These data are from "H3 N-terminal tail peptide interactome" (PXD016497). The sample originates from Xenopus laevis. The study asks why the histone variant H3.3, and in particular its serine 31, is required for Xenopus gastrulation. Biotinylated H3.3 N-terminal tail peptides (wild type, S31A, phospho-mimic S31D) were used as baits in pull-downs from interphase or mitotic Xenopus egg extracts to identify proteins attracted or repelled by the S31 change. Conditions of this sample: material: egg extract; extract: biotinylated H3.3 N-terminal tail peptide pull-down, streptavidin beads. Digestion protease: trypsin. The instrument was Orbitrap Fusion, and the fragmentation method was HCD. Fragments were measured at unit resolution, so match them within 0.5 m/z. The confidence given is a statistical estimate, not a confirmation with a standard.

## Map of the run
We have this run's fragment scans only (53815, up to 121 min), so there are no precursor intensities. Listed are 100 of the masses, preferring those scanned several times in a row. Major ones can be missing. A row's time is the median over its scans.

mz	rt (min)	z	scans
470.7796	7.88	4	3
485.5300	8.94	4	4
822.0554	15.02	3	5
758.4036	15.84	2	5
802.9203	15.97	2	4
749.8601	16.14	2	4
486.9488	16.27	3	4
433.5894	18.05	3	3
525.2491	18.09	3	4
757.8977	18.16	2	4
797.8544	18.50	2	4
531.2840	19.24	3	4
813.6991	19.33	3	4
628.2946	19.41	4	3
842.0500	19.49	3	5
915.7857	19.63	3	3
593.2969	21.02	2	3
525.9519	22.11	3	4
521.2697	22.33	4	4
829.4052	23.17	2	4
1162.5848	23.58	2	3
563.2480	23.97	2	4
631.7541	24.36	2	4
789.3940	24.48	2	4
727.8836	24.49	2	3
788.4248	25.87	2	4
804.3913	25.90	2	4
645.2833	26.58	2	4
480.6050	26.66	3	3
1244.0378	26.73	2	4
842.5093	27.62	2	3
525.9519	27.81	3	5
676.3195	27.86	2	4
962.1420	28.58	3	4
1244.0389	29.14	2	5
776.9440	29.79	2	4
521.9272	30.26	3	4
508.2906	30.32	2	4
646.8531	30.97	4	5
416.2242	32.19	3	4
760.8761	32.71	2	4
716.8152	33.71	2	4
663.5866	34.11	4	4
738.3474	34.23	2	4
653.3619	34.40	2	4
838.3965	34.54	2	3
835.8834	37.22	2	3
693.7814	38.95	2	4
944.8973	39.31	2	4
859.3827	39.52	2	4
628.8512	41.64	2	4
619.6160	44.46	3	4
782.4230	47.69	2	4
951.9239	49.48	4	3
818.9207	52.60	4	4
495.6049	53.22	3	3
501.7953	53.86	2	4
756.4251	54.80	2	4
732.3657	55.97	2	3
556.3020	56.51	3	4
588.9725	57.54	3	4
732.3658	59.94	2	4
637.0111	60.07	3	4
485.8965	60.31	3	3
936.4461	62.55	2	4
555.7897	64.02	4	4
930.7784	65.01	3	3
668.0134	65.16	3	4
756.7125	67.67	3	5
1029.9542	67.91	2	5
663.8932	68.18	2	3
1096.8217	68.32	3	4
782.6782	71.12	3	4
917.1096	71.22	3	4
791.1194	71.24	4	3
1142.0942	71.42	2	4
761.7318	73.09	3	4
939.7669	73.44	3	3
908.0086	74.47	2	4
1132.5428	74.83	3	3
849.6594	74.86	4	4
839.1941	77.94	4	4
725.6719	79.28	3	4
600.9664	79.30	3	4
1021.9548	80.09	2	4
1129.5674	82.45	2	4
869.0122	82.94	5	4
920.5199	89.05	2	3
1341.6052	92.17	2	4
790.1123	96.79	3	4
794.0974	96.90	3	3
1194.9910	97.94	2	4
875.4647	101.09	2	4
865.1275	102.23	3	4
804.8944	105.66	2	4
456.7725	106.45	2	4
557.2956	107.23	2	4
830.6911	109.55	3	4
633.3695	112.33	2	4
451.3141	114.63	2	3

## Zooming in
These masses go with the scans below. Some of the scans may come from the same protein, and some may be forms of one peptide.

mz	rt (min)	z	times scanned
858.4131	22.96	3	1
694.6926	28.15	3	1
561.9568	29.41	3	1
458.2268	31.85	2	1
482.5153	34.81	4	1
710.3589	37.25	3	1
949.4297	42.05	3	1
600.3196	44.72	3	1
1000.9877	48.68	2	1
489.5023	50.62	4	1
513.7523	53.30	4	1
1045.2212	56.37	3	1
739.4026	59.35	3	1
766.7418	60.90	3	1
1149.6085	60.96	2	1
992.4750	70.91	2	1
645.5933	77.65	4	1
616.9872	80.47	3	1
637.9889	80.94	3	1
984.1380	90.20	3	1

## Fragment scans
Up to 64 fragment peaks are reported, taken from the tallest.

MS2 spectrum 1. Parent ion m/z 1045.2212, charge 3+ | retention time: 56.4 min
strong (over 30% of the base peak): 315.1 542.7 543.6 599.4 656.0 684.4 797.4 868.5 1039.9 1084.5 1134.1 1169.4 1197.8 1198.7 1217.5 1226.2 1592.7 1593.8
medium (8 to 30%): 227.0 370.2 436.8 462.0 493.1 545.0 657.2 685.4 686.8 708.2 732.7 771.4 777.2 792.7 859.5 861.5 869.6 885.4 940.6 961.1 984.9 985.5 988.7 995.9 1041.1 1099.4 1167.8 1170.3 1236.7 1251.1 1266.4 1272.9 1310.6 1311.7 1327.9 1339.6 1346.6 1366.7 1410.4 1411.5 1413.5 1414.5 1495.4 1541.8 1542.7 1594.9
Candidate peptides:
- YQSHREAIVILCKPEAELNAAIPSANPAK	near certain
Peaks accounted for:
y3	315.1
b7^2+	436.8
b8^2+	493.1
b9^2+	542.7
b10^2+	599.4
b11^2+	656.0
y7	684.4
y7 iso1	685.4
b19^3+	732.7
b13^2+	771.4
y8	797.4
y9	868.5
y9 iso1	869.6
b26^3+	940.6
b17^2+ or y28-18^3+	984.9
b8	985.5
b9	1084.5
b20^2+	1134.1
b21^2+	1169.4
b10	1197.8
b10 iso1	1198.7
b11	1310.6
b11 iso1	1311.7
y14	1366.7
b26^2+	1410.4
b12 or y27-17^2+	1413.5
b13	1541.8
y16	1592.7

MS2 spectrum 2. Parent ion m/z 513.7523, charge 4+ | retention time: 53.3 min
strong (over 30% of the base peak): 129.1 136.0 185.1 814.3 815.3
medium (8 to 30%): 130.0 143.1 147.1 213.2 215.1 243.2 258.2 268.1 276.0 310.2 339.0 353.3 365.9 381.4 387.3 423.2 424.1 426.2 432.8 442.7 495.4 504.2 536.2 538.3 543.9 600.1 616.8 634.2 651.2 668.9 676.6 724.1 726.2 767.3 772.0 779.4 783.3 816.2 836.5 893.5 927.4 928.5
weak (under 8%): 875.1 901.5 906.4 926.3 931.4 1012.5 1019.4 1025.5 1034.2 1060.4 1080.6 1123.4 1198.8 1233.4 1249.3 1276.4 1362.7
Candidate peptides:
- PGLLESCERHFGTSDLYK	near certain
Peaks accounted for:
y1-18	129.1
immonium Y	136.0
y1	147.1
b3	268.1
y2	310.2
a4	353.3
b4	381.4
y3	423.2
b11^3+	424.1
y4	538.3
y6	726.2
y13^2+	772.0
y7	783.3
y14^2+	836.5

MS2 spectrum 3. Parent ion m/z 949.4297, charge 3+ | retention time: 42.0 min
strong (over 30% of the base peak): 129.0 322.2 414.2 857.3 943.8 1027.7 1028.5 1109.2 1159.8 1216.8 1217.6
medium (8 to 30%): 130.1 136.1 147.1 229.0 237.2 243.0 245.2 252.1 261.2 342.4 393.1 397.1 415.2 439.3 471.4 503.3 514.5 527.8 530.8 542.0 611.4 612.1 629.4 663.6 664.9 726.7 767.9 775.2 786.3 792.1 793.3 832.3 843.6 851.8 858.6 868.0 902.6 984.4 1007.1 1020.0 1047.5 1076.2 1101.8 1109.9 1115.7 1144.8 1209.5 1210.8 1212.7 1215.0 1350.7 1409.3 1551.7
Candidate peptides:
- YIHNTYPSGEDQTEYCRAVDELNK as its M+1 isotope	very likely
Peaks accounted for:
y1-18	129.0
immonium Y	136.1
y1	147.1
y4^2+	252.1
y2	261.2
b3	414.2
b3 iso1	415.2
y4	503.3
b5-18	611.4
b5	629.4
y22^3+	857.3
y18^2+	1027.7
y9	1047.5
y19^2+	1109.2
y20^2+	1159.8
y10	1210.8
y21^2+	1216.8
y13-17	1551.7

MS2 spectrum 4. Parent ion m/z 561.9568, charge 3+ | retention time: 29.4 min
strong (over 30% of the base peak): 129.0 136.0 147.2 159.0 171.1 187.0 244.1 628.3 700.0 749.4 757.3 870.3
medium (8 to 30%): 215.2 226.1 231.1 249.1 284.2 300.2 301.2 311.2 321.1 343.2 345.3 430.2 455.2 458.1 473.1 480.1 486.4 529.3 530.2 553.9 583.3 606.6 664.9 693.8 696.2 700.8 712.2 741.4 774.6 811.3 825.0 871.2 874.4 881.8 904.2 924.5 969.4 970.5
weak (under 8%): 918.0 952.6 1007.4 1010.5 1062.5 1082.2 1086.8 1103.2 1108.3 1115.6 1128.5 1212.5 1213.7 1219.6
Candidate peptides:
- DAVSVDKVLETNEHK	near certain
Peaks accounted for:
y1-18	129.0
y1	147.2
a2	159.0
b2	187.0
y2	284.2
b9-18^2+ or b5-17	455.2
y5	628.3
y12^2+	700.0
y13^2+	749.4
y6	757.3
y7	870.3
y7 iso1	871.2
y8	969.4
y8 iso1	970.5
y10	1212.5
y10 iso1	1213.7

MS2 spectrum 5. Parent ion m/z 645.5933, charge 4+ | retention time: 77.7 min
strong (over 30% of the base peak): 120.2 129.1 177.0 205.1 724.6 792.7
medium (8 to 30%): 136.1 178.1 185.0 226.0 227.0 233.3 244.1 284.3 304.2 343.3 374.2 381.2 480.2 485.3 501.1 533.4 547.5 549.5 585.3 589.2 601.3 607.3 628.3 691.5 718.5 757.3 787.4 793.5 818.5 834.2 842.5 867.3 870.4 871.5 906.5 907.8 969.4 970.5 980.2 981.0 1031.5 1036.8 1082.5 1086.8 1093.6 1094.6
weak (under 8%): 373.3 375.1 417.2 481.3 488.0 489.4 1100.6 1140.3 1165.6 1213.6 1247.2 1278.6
Compared with scan 4, this peptide measures about 895.50 Da heavier. The peaks in common include scan 4's y2, y5, y6, y7 and y8. Shifted by that mass: scan 4's b2 to 1082.5 (b10 here).
Candidate peptides:
- GFGFVLFKDAVSVDKVLETNEHK	near certain
Peaks accounted for:
immonium F	120.2
y1-18	129.1
a2	177.0
b2	205.1
b3-18	244.1
y2	284.3
a4	381.2
a5	480.2
y8^2+	485.3
y9^2+	549.5
y5	628.3
y19^3+	724.6
y6	757.3
y21^3+	792.7
y15^2+	842.5
y7	870.4
y7 iso1	871.5
y16^2+	906.5
y8	969.4
y8 iso1	970.5
y17^2+	980.2
y18^2+	1036.8
b10	1082.5

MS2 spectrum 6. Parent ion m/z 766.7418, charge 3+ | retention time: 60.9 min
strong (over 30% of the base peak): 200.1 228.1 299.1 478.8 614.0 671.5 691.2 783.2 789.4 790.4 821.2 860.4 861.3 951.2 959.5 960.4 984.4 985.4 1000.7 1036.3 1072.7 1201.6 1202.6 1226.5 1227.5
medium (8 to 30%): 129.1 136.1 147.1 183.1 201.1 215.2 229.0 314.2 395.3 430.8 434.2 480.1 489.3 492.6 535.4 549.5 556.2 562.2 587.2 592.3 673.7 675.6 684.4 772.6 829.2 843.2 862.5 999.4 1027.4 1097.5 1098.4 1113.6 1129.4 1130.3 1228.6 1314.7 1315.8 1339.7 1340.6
Candidate peptides:
- NLAVGHDNYIELVANLKEGTK	near certain
Peaks accounted for:
y1-18	129.1
immonium Y	136.1
y1	147.1
a2	200.1
b2	228.1
b3	299.1
y7^2+ or y11-18^3+	395.3
y8^2+	430.8
y4	434.2
b9^2+	492.6
b10^2+	549.5
y5	562.2
b6 or y11-18^2+	592.3
b11^2+	614.0
b19^3+	684.4
y19^3+	691.2
y7	789.4
y7 iso1	790.4
b8	821.2
y8	860.4
y8 iso1	861.3
y17^2+	951.2
y9	959.5
y9 iso1	960.4
b9	984.4
y18^2+	1000.7
y19^2+	1036.3
y10	1072.7
b10	1097.5
y11	1201.6
y11 iso1	1202.6
b11	1226.5
b11 iso1	1227.5
y12	1314.7
b12	1339.7

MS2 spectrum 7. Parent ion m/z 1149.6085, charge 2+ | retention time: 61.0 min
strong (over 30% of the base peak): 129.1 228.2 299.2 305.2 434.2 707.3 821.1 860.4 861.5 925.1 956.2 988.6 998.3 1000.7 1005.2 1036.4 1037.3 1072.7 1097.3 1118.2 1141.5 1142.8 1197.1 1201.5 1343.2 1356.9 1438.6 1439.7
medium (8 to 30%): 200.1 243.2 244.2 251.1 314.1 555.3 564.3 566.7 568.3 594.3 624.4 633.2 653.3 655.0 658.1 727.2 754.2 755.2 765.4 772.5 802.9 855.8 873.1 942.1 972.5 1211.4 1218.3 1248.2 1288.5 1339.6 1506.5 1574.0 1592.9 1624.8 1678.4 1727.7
Same neutral mass as scan 6, in a different charge state and at about the same time. Recurring here: that scan's b10, b12, y4, y8, y10, y11, y18^2+ and y19^2+.
Candidate peptides:
- NLAVGHDNYIELVANLKEGTK	near certain
Peaks accounted for:
y1-18	129.1
a2	200.1
b2	228.2
b3	299.2
y3	305.2
y4	434.2
a6	564.3
y12^2+	658.1
b7	707.3
y7-17	772.5
b8	821.1
y8	860.4
y17-18^2+	942.1
y18^2+	1000.7
y19^2+	1036.4
y10	1072.7
b10	1097.3
precursor-17^2+	1141.5
y11	1201.5
b12	1339.6
b13	1438.6

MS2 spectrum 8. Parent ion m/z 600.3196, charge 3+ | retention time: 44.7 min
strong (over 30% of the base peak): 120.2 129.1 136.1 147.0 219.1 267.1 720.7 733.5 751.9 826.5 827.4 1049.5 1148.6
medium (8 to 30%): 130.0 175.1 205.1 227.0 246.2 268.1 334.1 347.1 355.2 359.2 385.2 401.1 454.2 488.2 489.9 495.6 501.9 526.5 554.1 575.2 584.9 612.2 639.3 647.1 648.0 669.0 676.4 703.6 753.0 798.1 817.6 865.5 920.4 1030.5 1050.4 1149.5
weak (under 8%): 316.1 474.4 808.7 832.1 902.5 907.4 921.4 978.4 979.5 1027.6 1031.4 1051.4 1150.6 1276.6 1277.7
Candidate peptides:
- FGEEIGRLQHASDLVK	near certain
Peaks accounted for:
immonium F	120.2
y1-18	129.1
y1	147.0
b2	205.1
y2	246.2
b3-18	316.1
b3	334.1
y3	359.2
y7^2+	385.2
y4	474.4
y11^2+	612.2
y12^2+	669.0
b13^2+	720.7
y13^2+	733.5
y14^2+	798.1
y15^2+	826.5
b8	902.5
b9	1030.5
b9 iso1	1031.4

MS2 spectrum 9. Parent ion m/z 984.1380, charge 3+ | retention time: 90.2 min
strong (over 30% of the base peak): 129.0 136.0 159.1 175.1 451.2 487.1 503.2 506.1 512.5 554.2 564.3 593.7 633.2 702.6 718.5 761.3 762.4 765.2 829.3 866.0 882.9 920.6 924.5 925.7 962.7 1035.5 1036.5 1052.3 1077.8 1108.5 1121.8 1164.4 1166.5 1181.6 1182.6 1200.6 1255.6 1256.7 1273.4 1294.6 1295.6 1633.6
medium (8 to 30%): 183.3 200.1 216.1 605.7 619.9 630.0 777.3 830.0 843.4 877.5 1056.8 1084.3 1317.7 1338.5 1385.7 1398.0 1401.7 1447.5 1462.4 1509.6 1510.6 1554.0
Candidate peptides:
- TGRPGIEPNEGFWSQLEQYEESLQR	near certain
Peaks accounted for:
immonium Y	136.0
y1	175.1
b5-18	451.2
y4	503.2
b6-18	564.3
y6	761.3
b14^2+	765.2
b15^2+	829.3
y7	924.5
y8	1052.3
b11	1108.5
y9	1181.6
y9 iso1	1182.6
b12	1255.6
y10	1294.6
y12	1509.6
y12 iso1	1510.6

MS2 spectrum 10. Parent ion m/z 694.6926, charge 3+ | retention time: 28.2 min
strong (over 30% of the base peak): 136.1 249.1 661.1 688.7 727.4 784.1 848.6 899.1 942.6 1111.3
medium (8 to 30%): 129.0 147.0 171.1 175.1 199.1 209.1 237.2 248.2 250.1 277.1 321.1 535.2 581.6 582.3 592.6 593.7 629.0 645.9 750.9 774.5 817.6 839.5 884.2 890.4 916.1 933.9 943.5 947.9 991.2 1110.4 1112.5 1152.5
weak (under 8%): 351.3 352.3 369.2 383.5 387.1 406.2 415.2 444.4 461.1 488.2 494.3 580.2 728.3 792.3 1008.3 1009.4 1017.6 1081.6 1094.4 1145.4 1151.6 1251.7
Candidate peptides:
- TPSTELYKPLRSEGSNFR	near certain
Peaks accounted for:
immonium Y	136.1
a2	171.1
y1	175.1
b2	199.1
b4-18	369.2
b4	387.1
a5	488.2
y5	580.2
y16^3+	629.0
y11^2+	645.9
y17^3+	661.1
precursor-18^3+	688.7
y12^2+	727.4
b7-18	774.5
y13^2+	784.1
b7	792.3
y14-18^2+	839.5
y14^2+	848.6
y15^2+	899.1
y16^2+	942.6
y17^2+	991.2
b9	1017.6

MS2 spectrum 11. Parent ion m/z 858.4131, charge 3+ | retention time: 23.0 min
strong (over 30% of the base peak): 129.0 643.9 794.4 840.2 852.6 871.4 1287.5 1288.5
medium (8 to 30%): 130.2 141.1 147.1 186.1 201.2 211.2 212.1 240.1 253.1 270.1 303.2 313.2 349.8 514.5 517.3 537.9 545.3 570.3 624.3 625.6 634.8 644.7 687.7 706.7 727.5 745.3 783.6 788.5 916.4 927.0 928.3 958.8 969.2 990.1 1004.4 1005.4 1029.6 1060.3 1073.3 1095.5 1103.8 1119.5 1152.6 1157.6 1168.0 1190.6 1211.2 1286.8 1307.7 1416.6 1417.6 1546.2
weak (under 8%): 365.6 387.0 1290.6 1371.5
Candidate peptides:
- LRAEGGASEGTKEPADEMQALEQR	near certain
Peaks accounted for:
b2-17	253.1
b2	270.1
y2	303.2
a3	313.2
y4	545.3
b12-18^2+	570.3
b13^2+	643.9
b9	871.4
y16^2+	916.4
b10	928.3
y8	1004.4
b11	1029.6
y9	1119.5
y22^2+	1152.6
b12	1157.6
y10	1190.6
y11	1287.5
y11 iso1	1288.5
y12	1416.6
y12 iso1	1417.6

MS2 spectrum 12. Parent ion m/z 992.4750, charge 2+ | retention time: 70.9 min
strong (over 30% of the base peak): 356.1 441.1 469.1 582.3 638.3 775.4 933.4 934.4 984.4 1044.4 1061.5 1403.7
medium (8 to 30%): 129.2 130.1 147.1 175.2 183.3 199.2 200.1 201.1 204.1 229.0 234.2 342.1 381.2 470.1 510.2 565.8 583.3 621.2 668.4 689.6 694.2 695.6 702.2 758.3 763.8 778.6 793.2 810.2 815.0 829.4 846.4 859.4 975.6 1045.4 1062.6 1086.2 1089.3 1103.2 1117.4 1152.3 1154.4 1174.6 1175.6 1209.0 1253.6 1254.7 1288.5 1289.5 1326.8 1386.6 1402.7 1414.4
Candidate peptides:
- [Gln->pyro-Glu]-QEDLLNNIQSAHQEFSK	near certain
Peaks accounted for:
y1	147.1
y2	234.2
b3	356.1
y3	381.2
a4	441.1
b4	469.1
b4 iso1	470.1
y4	510.2
b5	582.3
b5 iso1	583.3
y5-17	621.2
y5	638.3
y6-17 or y13^2+	758.3
y6	775.4
b7	810.2
y14^2+	815.0
y7-17	829.4
y7	846.4
y8	933.4
y8 iso1	934.4
precursor-17^2+	984.4
y9	1061.5
y9 iso1	1062.6
y10	1174.6
y10 iso1	1175.6
y11	1288.5
y11 iso1	1289.5
y12	1402.7

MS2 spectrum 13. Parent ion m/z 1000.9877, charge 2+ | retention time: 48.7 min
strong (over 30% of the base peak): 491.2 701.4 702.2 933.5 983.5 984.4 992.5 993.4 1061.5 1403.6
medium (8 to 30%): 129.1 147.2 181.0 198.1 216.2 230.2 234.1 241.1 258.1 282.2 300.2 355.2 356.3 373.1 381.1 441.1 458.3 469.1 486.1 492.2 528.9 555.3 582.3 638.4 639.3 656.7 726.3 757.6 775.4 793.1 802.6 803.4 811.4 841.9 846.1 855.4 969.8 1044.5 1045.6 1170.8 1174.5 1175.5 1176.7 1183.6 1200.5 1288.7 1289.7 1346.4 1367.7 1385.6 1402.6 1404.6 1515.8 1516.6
Compared with scan 12, this peptide measures about 17.03 Da heavier. The peaks in common include scan 12's y3, y5, y6, y8, y9, y10, y11 and y12. Shifted by that mass: that scan's b3 to 373.1, b4 to 486.1.
Candidate peptides:
- QEDLLNNIQSAHQEFSK	near certain
Peaks accounted for:
y1-18	129.1
y1	147.2
y2-18	216.2
a2	230.2
y2	234.1
b2-17	241.1
b2	258.1
b3-18	355.2
b3	373.1
y3	381.1
a4	458.3
b4-17	469.1
b4	486.1
b5-17	582.3
y5	638.4
y6	775.4
y8	933.5
y9-17	1044.5
y9	1061.5
y10	1174.5
y11	1288.7
y11 iso1	1289.7
y12-17	1385.6
y12	1402.6
y13	1515.8

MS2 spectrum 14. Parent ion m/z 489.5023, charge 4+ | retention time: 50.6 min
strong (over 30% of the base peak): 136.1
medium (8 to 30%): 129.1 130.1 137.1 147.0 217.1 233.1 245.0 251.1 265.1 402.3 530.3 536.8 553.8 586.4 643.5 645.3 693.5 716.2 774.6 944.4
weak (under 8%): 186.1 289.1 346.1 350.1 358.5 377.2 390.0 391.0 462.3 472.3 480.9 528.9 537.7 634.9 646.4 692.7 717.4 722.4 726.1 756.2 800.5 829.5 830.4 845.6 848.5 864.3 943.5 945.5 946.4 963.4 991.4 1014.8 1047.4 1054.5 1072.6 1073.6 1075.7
Candidate peptides:
- YDEYVNVKDLADKINR	near certain
Peaks accounted for:
immonium Y	136.1
a2	251.1
y2	289.1
b3-18	390.0
y3	402.3
y4	530.3
y9^2+	536.8
y10^2+	586.4
y11^2+	643.5
y5	645.3
y5 iso1	646.4
y6	716.2
y6 iso1	717.4
y13^2+	774.6
y7	829.5
y8	944.4
y8 iso1	945.5
y9	1072.6
y9 iso1	1073.6

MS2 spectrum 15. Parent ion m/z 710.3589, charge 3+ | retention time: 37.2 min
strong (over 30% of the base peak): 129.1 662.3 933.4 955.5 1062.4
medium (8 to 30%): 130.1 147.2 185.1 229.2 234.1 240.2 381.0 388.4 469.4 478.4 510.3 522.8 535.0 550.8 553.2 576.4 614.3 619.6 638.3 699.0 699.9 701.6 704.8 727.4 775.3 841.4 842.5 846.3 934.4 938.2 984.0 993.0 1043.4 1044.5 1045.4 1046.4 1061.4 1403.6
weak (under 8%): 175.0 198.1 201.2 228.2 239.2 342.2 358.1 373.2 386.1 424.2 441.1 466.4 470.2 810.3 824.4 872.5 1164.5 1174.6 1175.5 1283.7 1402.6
Compared with scan 13, the neutral mass is about 128.09 Da heavier. Shared peaks include that scan's y1, y2, y5, y6, y8, y9, y10 and y12. Shifted by that mass: that scan's b2 to 386.1 (b3 here), b4 to 614.3 (b5 here).
Candidate peptides:
- KQEDLLNNIQSAHQEFSK	near certain
Peaks accounted for:
y1-18 or b2^2+	129.1
y1	147.2
a2	229.2
y2	234.1
b2-18	239.2
b2-17	240.2
a3	358.1
b3	386.1
y6^2+	388.4
b8^2+	478.4
y4	510.3
b9^2+	535.0
b5	614.3
y5	638.3
b6	727.4
y6	775.3
b14^2+	810.3
b7-17	824.4
b7	841.4
y7	846.3
y15^2+	872.5
y8	933.4
b8	955.5
y9-18	1043.4
y9-17	1044.5
y9-17 iso1	1045.4
y9	1061.4
y10	1174.6
y10 iso1	1175.5
b11	1283.7
y12	1402.6

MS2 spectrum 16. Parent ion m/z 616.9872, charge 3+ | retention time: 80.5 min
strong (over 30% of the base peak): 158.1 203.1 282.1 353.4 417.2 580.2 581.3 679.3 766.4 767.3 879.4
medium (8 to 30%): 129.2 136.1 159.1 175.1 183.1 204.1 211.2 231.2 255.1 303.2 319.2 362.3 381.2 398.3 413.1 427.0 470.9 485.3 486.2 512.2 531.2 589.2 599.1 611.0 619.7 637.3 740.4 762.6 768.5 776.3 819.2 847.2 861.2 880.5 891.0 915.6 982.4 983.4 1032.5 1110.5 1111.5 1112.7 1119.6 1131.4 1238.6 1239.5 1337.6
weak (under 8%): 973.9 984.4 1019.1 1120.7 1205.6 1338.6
Candidate peptides:
- MVPLAVQQCLSVYNQR	near certain
Peaks accounted for:
immonium Y	136.1
y1-17	158.1
y1	175.1
a2	203.1
b2	231.2
y2	303.2
y3	417.2
b5	512.2
y4	580.2
y4 iso1	581.3
y10^2+	619.7
y5	679.3
y6	766.4
y6 iso1	767.3
y7	879.4
y7 iso1	880.5
y8	982.4
y9	1110.5
y10	1238.6
y11	1337.6
y11 iso1	1338.6

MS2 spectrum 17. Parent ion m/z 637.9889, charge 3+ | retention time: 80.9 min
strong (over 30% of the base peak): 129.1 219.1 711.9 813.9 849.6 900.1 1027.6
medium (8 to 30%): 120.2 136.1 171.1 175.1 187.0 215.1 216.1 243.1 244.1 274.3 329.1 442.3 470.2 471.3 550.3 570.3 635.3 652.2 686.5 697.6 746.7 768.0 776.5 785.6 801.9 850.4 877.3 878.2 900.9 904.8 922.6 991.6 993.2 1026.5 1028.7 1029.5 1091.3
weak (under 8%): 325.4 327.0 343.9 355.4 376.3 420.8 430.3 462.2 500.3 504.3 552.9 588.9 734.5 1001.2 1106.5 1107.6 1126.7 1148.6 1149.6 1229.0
Candidate peptides:
- LTAGFWQTWRDFEVR	near certain
Peaks accounted for:
immonium F	120.2
y1	175.1
a2	187.0
b2	215.1
y2	274.3
a5	462.2
y7^2+	504.3
y4	550.3
y10^2+	711.9
y11^2+	785.6
y12^2+	813.9
y13^2+	849.6
y14^2+	900.1

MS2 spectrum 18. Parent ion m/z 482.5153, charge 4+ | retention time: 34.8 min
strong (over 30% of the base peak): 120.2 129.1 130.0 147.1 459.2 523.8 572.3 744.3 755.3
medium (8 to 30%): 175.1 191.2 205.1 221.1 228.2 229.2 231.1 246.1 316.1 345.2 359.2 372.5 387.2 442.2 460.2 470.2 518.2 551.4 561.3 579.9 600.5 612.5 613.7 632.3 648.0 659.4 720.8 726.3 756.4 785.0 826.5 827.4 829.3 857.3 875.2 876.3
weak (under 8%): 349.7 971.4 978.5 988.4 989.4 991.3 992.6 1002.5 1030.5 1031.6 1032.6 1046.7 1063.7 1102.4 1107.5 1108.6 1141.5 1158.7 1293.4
Compared with scan 8, the neutral mass is about 128.10 Da heavier. The peaks in common include scan 8's y1, y2, y3, y11^2+ and y15^2+. Moved by the same mass, divided by the ion's charge: that scan's b8 to 1030.5 (b9 here), b9 to 1158.7 (b10 here), b13^2+ to 785.0 (b14^2+ here).
Candidate peptides:
- KFGEEIGRLQHASDLVK	near certain
Peaks accounted for:
immonium F	120.2
y1-18	129.1
y1	147.1
y2-18	228.2
y2-17	229.2
y2	246.1
b3-17	316.1
y3	359.2
b10^3+	387.2
b8^2+	459.2
b14^3+	523.8
y15^3+	551.4
y5	561.3
b10^2+	579.9
y16^3+	600.5
y11^2+	612.5
y6	632.3
b7-17	744.3
b14^2+	785.0
y15^2+	826.5
y9-18	992.6
b9	1030.5
b9 iso1	1031.6
b10	1158.7

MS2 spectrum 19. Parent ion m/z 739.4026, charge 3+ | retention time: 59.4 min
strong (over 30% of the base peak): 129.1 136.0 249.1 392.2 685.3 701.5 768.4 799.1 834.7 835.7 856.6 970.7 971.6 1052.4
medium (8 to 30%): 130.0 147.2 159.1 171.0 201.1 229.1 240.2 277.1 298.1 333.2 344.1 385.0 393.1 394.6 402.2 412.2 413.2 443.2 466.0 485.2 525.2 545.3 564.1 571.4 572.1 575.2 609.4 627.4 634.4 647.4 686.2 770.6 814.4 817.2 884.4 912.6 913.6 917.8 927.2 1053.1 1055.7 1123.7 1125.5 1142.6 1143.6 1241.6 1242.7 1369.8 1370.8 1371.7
Candidate peptides:
- LYDIDVQKVNTLIRPDGEK	near certain
Peaks accounted for:
y1-18	129.1
immonium Y	136.0
y1	147.2
a2	249.1
b2	277.1
y3	333.2
b3	392.2
y5	545.3
y10^2+	572.1
y16^3+	609.4
y12^2+	685.3
y6	701.5
y14^2+	799.1
y7	814.4
y15^2+	856.6
y17^2+	970.7
y18^2+	1052.4
y10	1142.6
y11	1241.6
y12	1369.8

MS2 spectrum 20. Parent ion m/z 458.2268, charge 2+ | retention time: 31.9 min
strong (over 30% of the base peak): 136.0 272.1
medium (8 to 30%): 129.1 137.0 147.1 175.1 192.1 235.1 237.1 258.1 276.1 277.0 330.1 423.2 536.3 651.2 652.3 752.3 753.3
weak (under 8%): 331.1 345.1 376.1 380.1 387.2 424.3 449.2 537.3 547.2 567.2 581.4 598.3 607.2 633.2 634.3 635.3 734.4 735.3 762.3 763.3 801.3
Candidate peptides:
- YTDLFEK	near certain
Peaks accounted for:
y1-18	129.1
y1	147.1
a2	237.1
y2-18	258.1
y2	276.1
b3	380.1
y3	423.2
y3 iso1	424.3
precursor-18^2+	449.2
y4	536.3
y4 iso1	537.3
y5	651.2
y6	752.3

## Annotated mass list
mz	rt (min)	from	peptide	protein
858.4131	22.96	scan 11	LRAEGGASEGTKEPADEMQALEQR	xab2.L
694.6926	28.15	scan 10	TPSTELYKPLRSEGSNFR	pdcd6ip
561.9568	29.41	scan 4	DAVSVDKVLETNEHK	hnrnpdl-a
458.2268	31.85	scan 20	YTDLFEK	pdcd6ip
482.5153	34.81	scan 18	KFGEEIGRLQHASDLVK	pdcd6ip
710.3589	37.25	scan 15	KQEDLLNNIQSAHQEFSK	pdcd6ip
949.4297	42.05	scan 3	YIHNTYPSGEDQTEYCRAVDELNK as its M+1 isotope	pdcd6ip
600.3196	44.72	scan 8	FGEEIGRLQHASDLVK	pdcd6ip
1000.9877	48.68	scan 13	QEDLLNNIQSAHQEFSK	pdcd6ip
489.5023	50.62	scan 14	YDEYVNVKDLADKINR	pdcd6ip
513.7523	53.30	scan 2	PGLLESCERHFGTSDLYK	DnaJ homolog subfamily C member 9 (A0A974CEM3)
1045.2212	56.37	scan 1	YQSHREAIVILCKPEAELNAAIPSANPAK	pdcd6ip
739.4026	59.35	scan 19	LYDIDVQKVNTLIRPDGEK	rpl23a.L
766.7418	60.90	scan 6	NLAVGHDNYIELVANLKEGTK	pdcd6ip
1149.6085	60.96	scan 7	NLAVGHDNYIELVANLKEGTK	pdcd6ip
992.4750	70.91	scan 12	[Gln->pyro-Glu]-QEDLLNNIQSAHQEFSK	pdcd6ip
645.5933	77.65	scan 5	GFGFVLFKDAVSVDKVLETNEHK	hnrnpdl-a
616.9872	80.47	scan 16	MVPLAVQQCLSVYNQR	pdcd6ip
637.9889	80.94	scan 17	LTAGFWQTWRDFEVR	xab2.L
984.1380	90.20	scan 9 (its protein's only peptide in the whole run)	TGRPGIEPNEGFWSQLEQYEESLQR	dusp28.L (rests on one peptide)

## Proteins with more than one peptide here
- Scans 1, 3, 6, 7, 8, 10, 12, 13, 14, 15, 16, 18 and 20: 11 peptides of Programmed cell death 6-interacting protein (pdcd6ip, Q9W6C5). These scans cover residues 24-47, 268-284, 290-305, 350-372, 478-495, 512-540, 620-637 and 654-674 of its 867 residues.
- Scans 4 and 5: 2 peptides of Heterogeneous nuclear ribonucleoprotein D-like-A (hnrnpdl-a, Q7ZX83). These scans cover residues 68-90 of its 293 residues.
- Scans 11 and 17: 2 peptides of Pre-mRNA-splicing factor SYF1 (xab2.L, A0JPH9). These scans cover residues 690-704 and 737-760 of its 838 residues.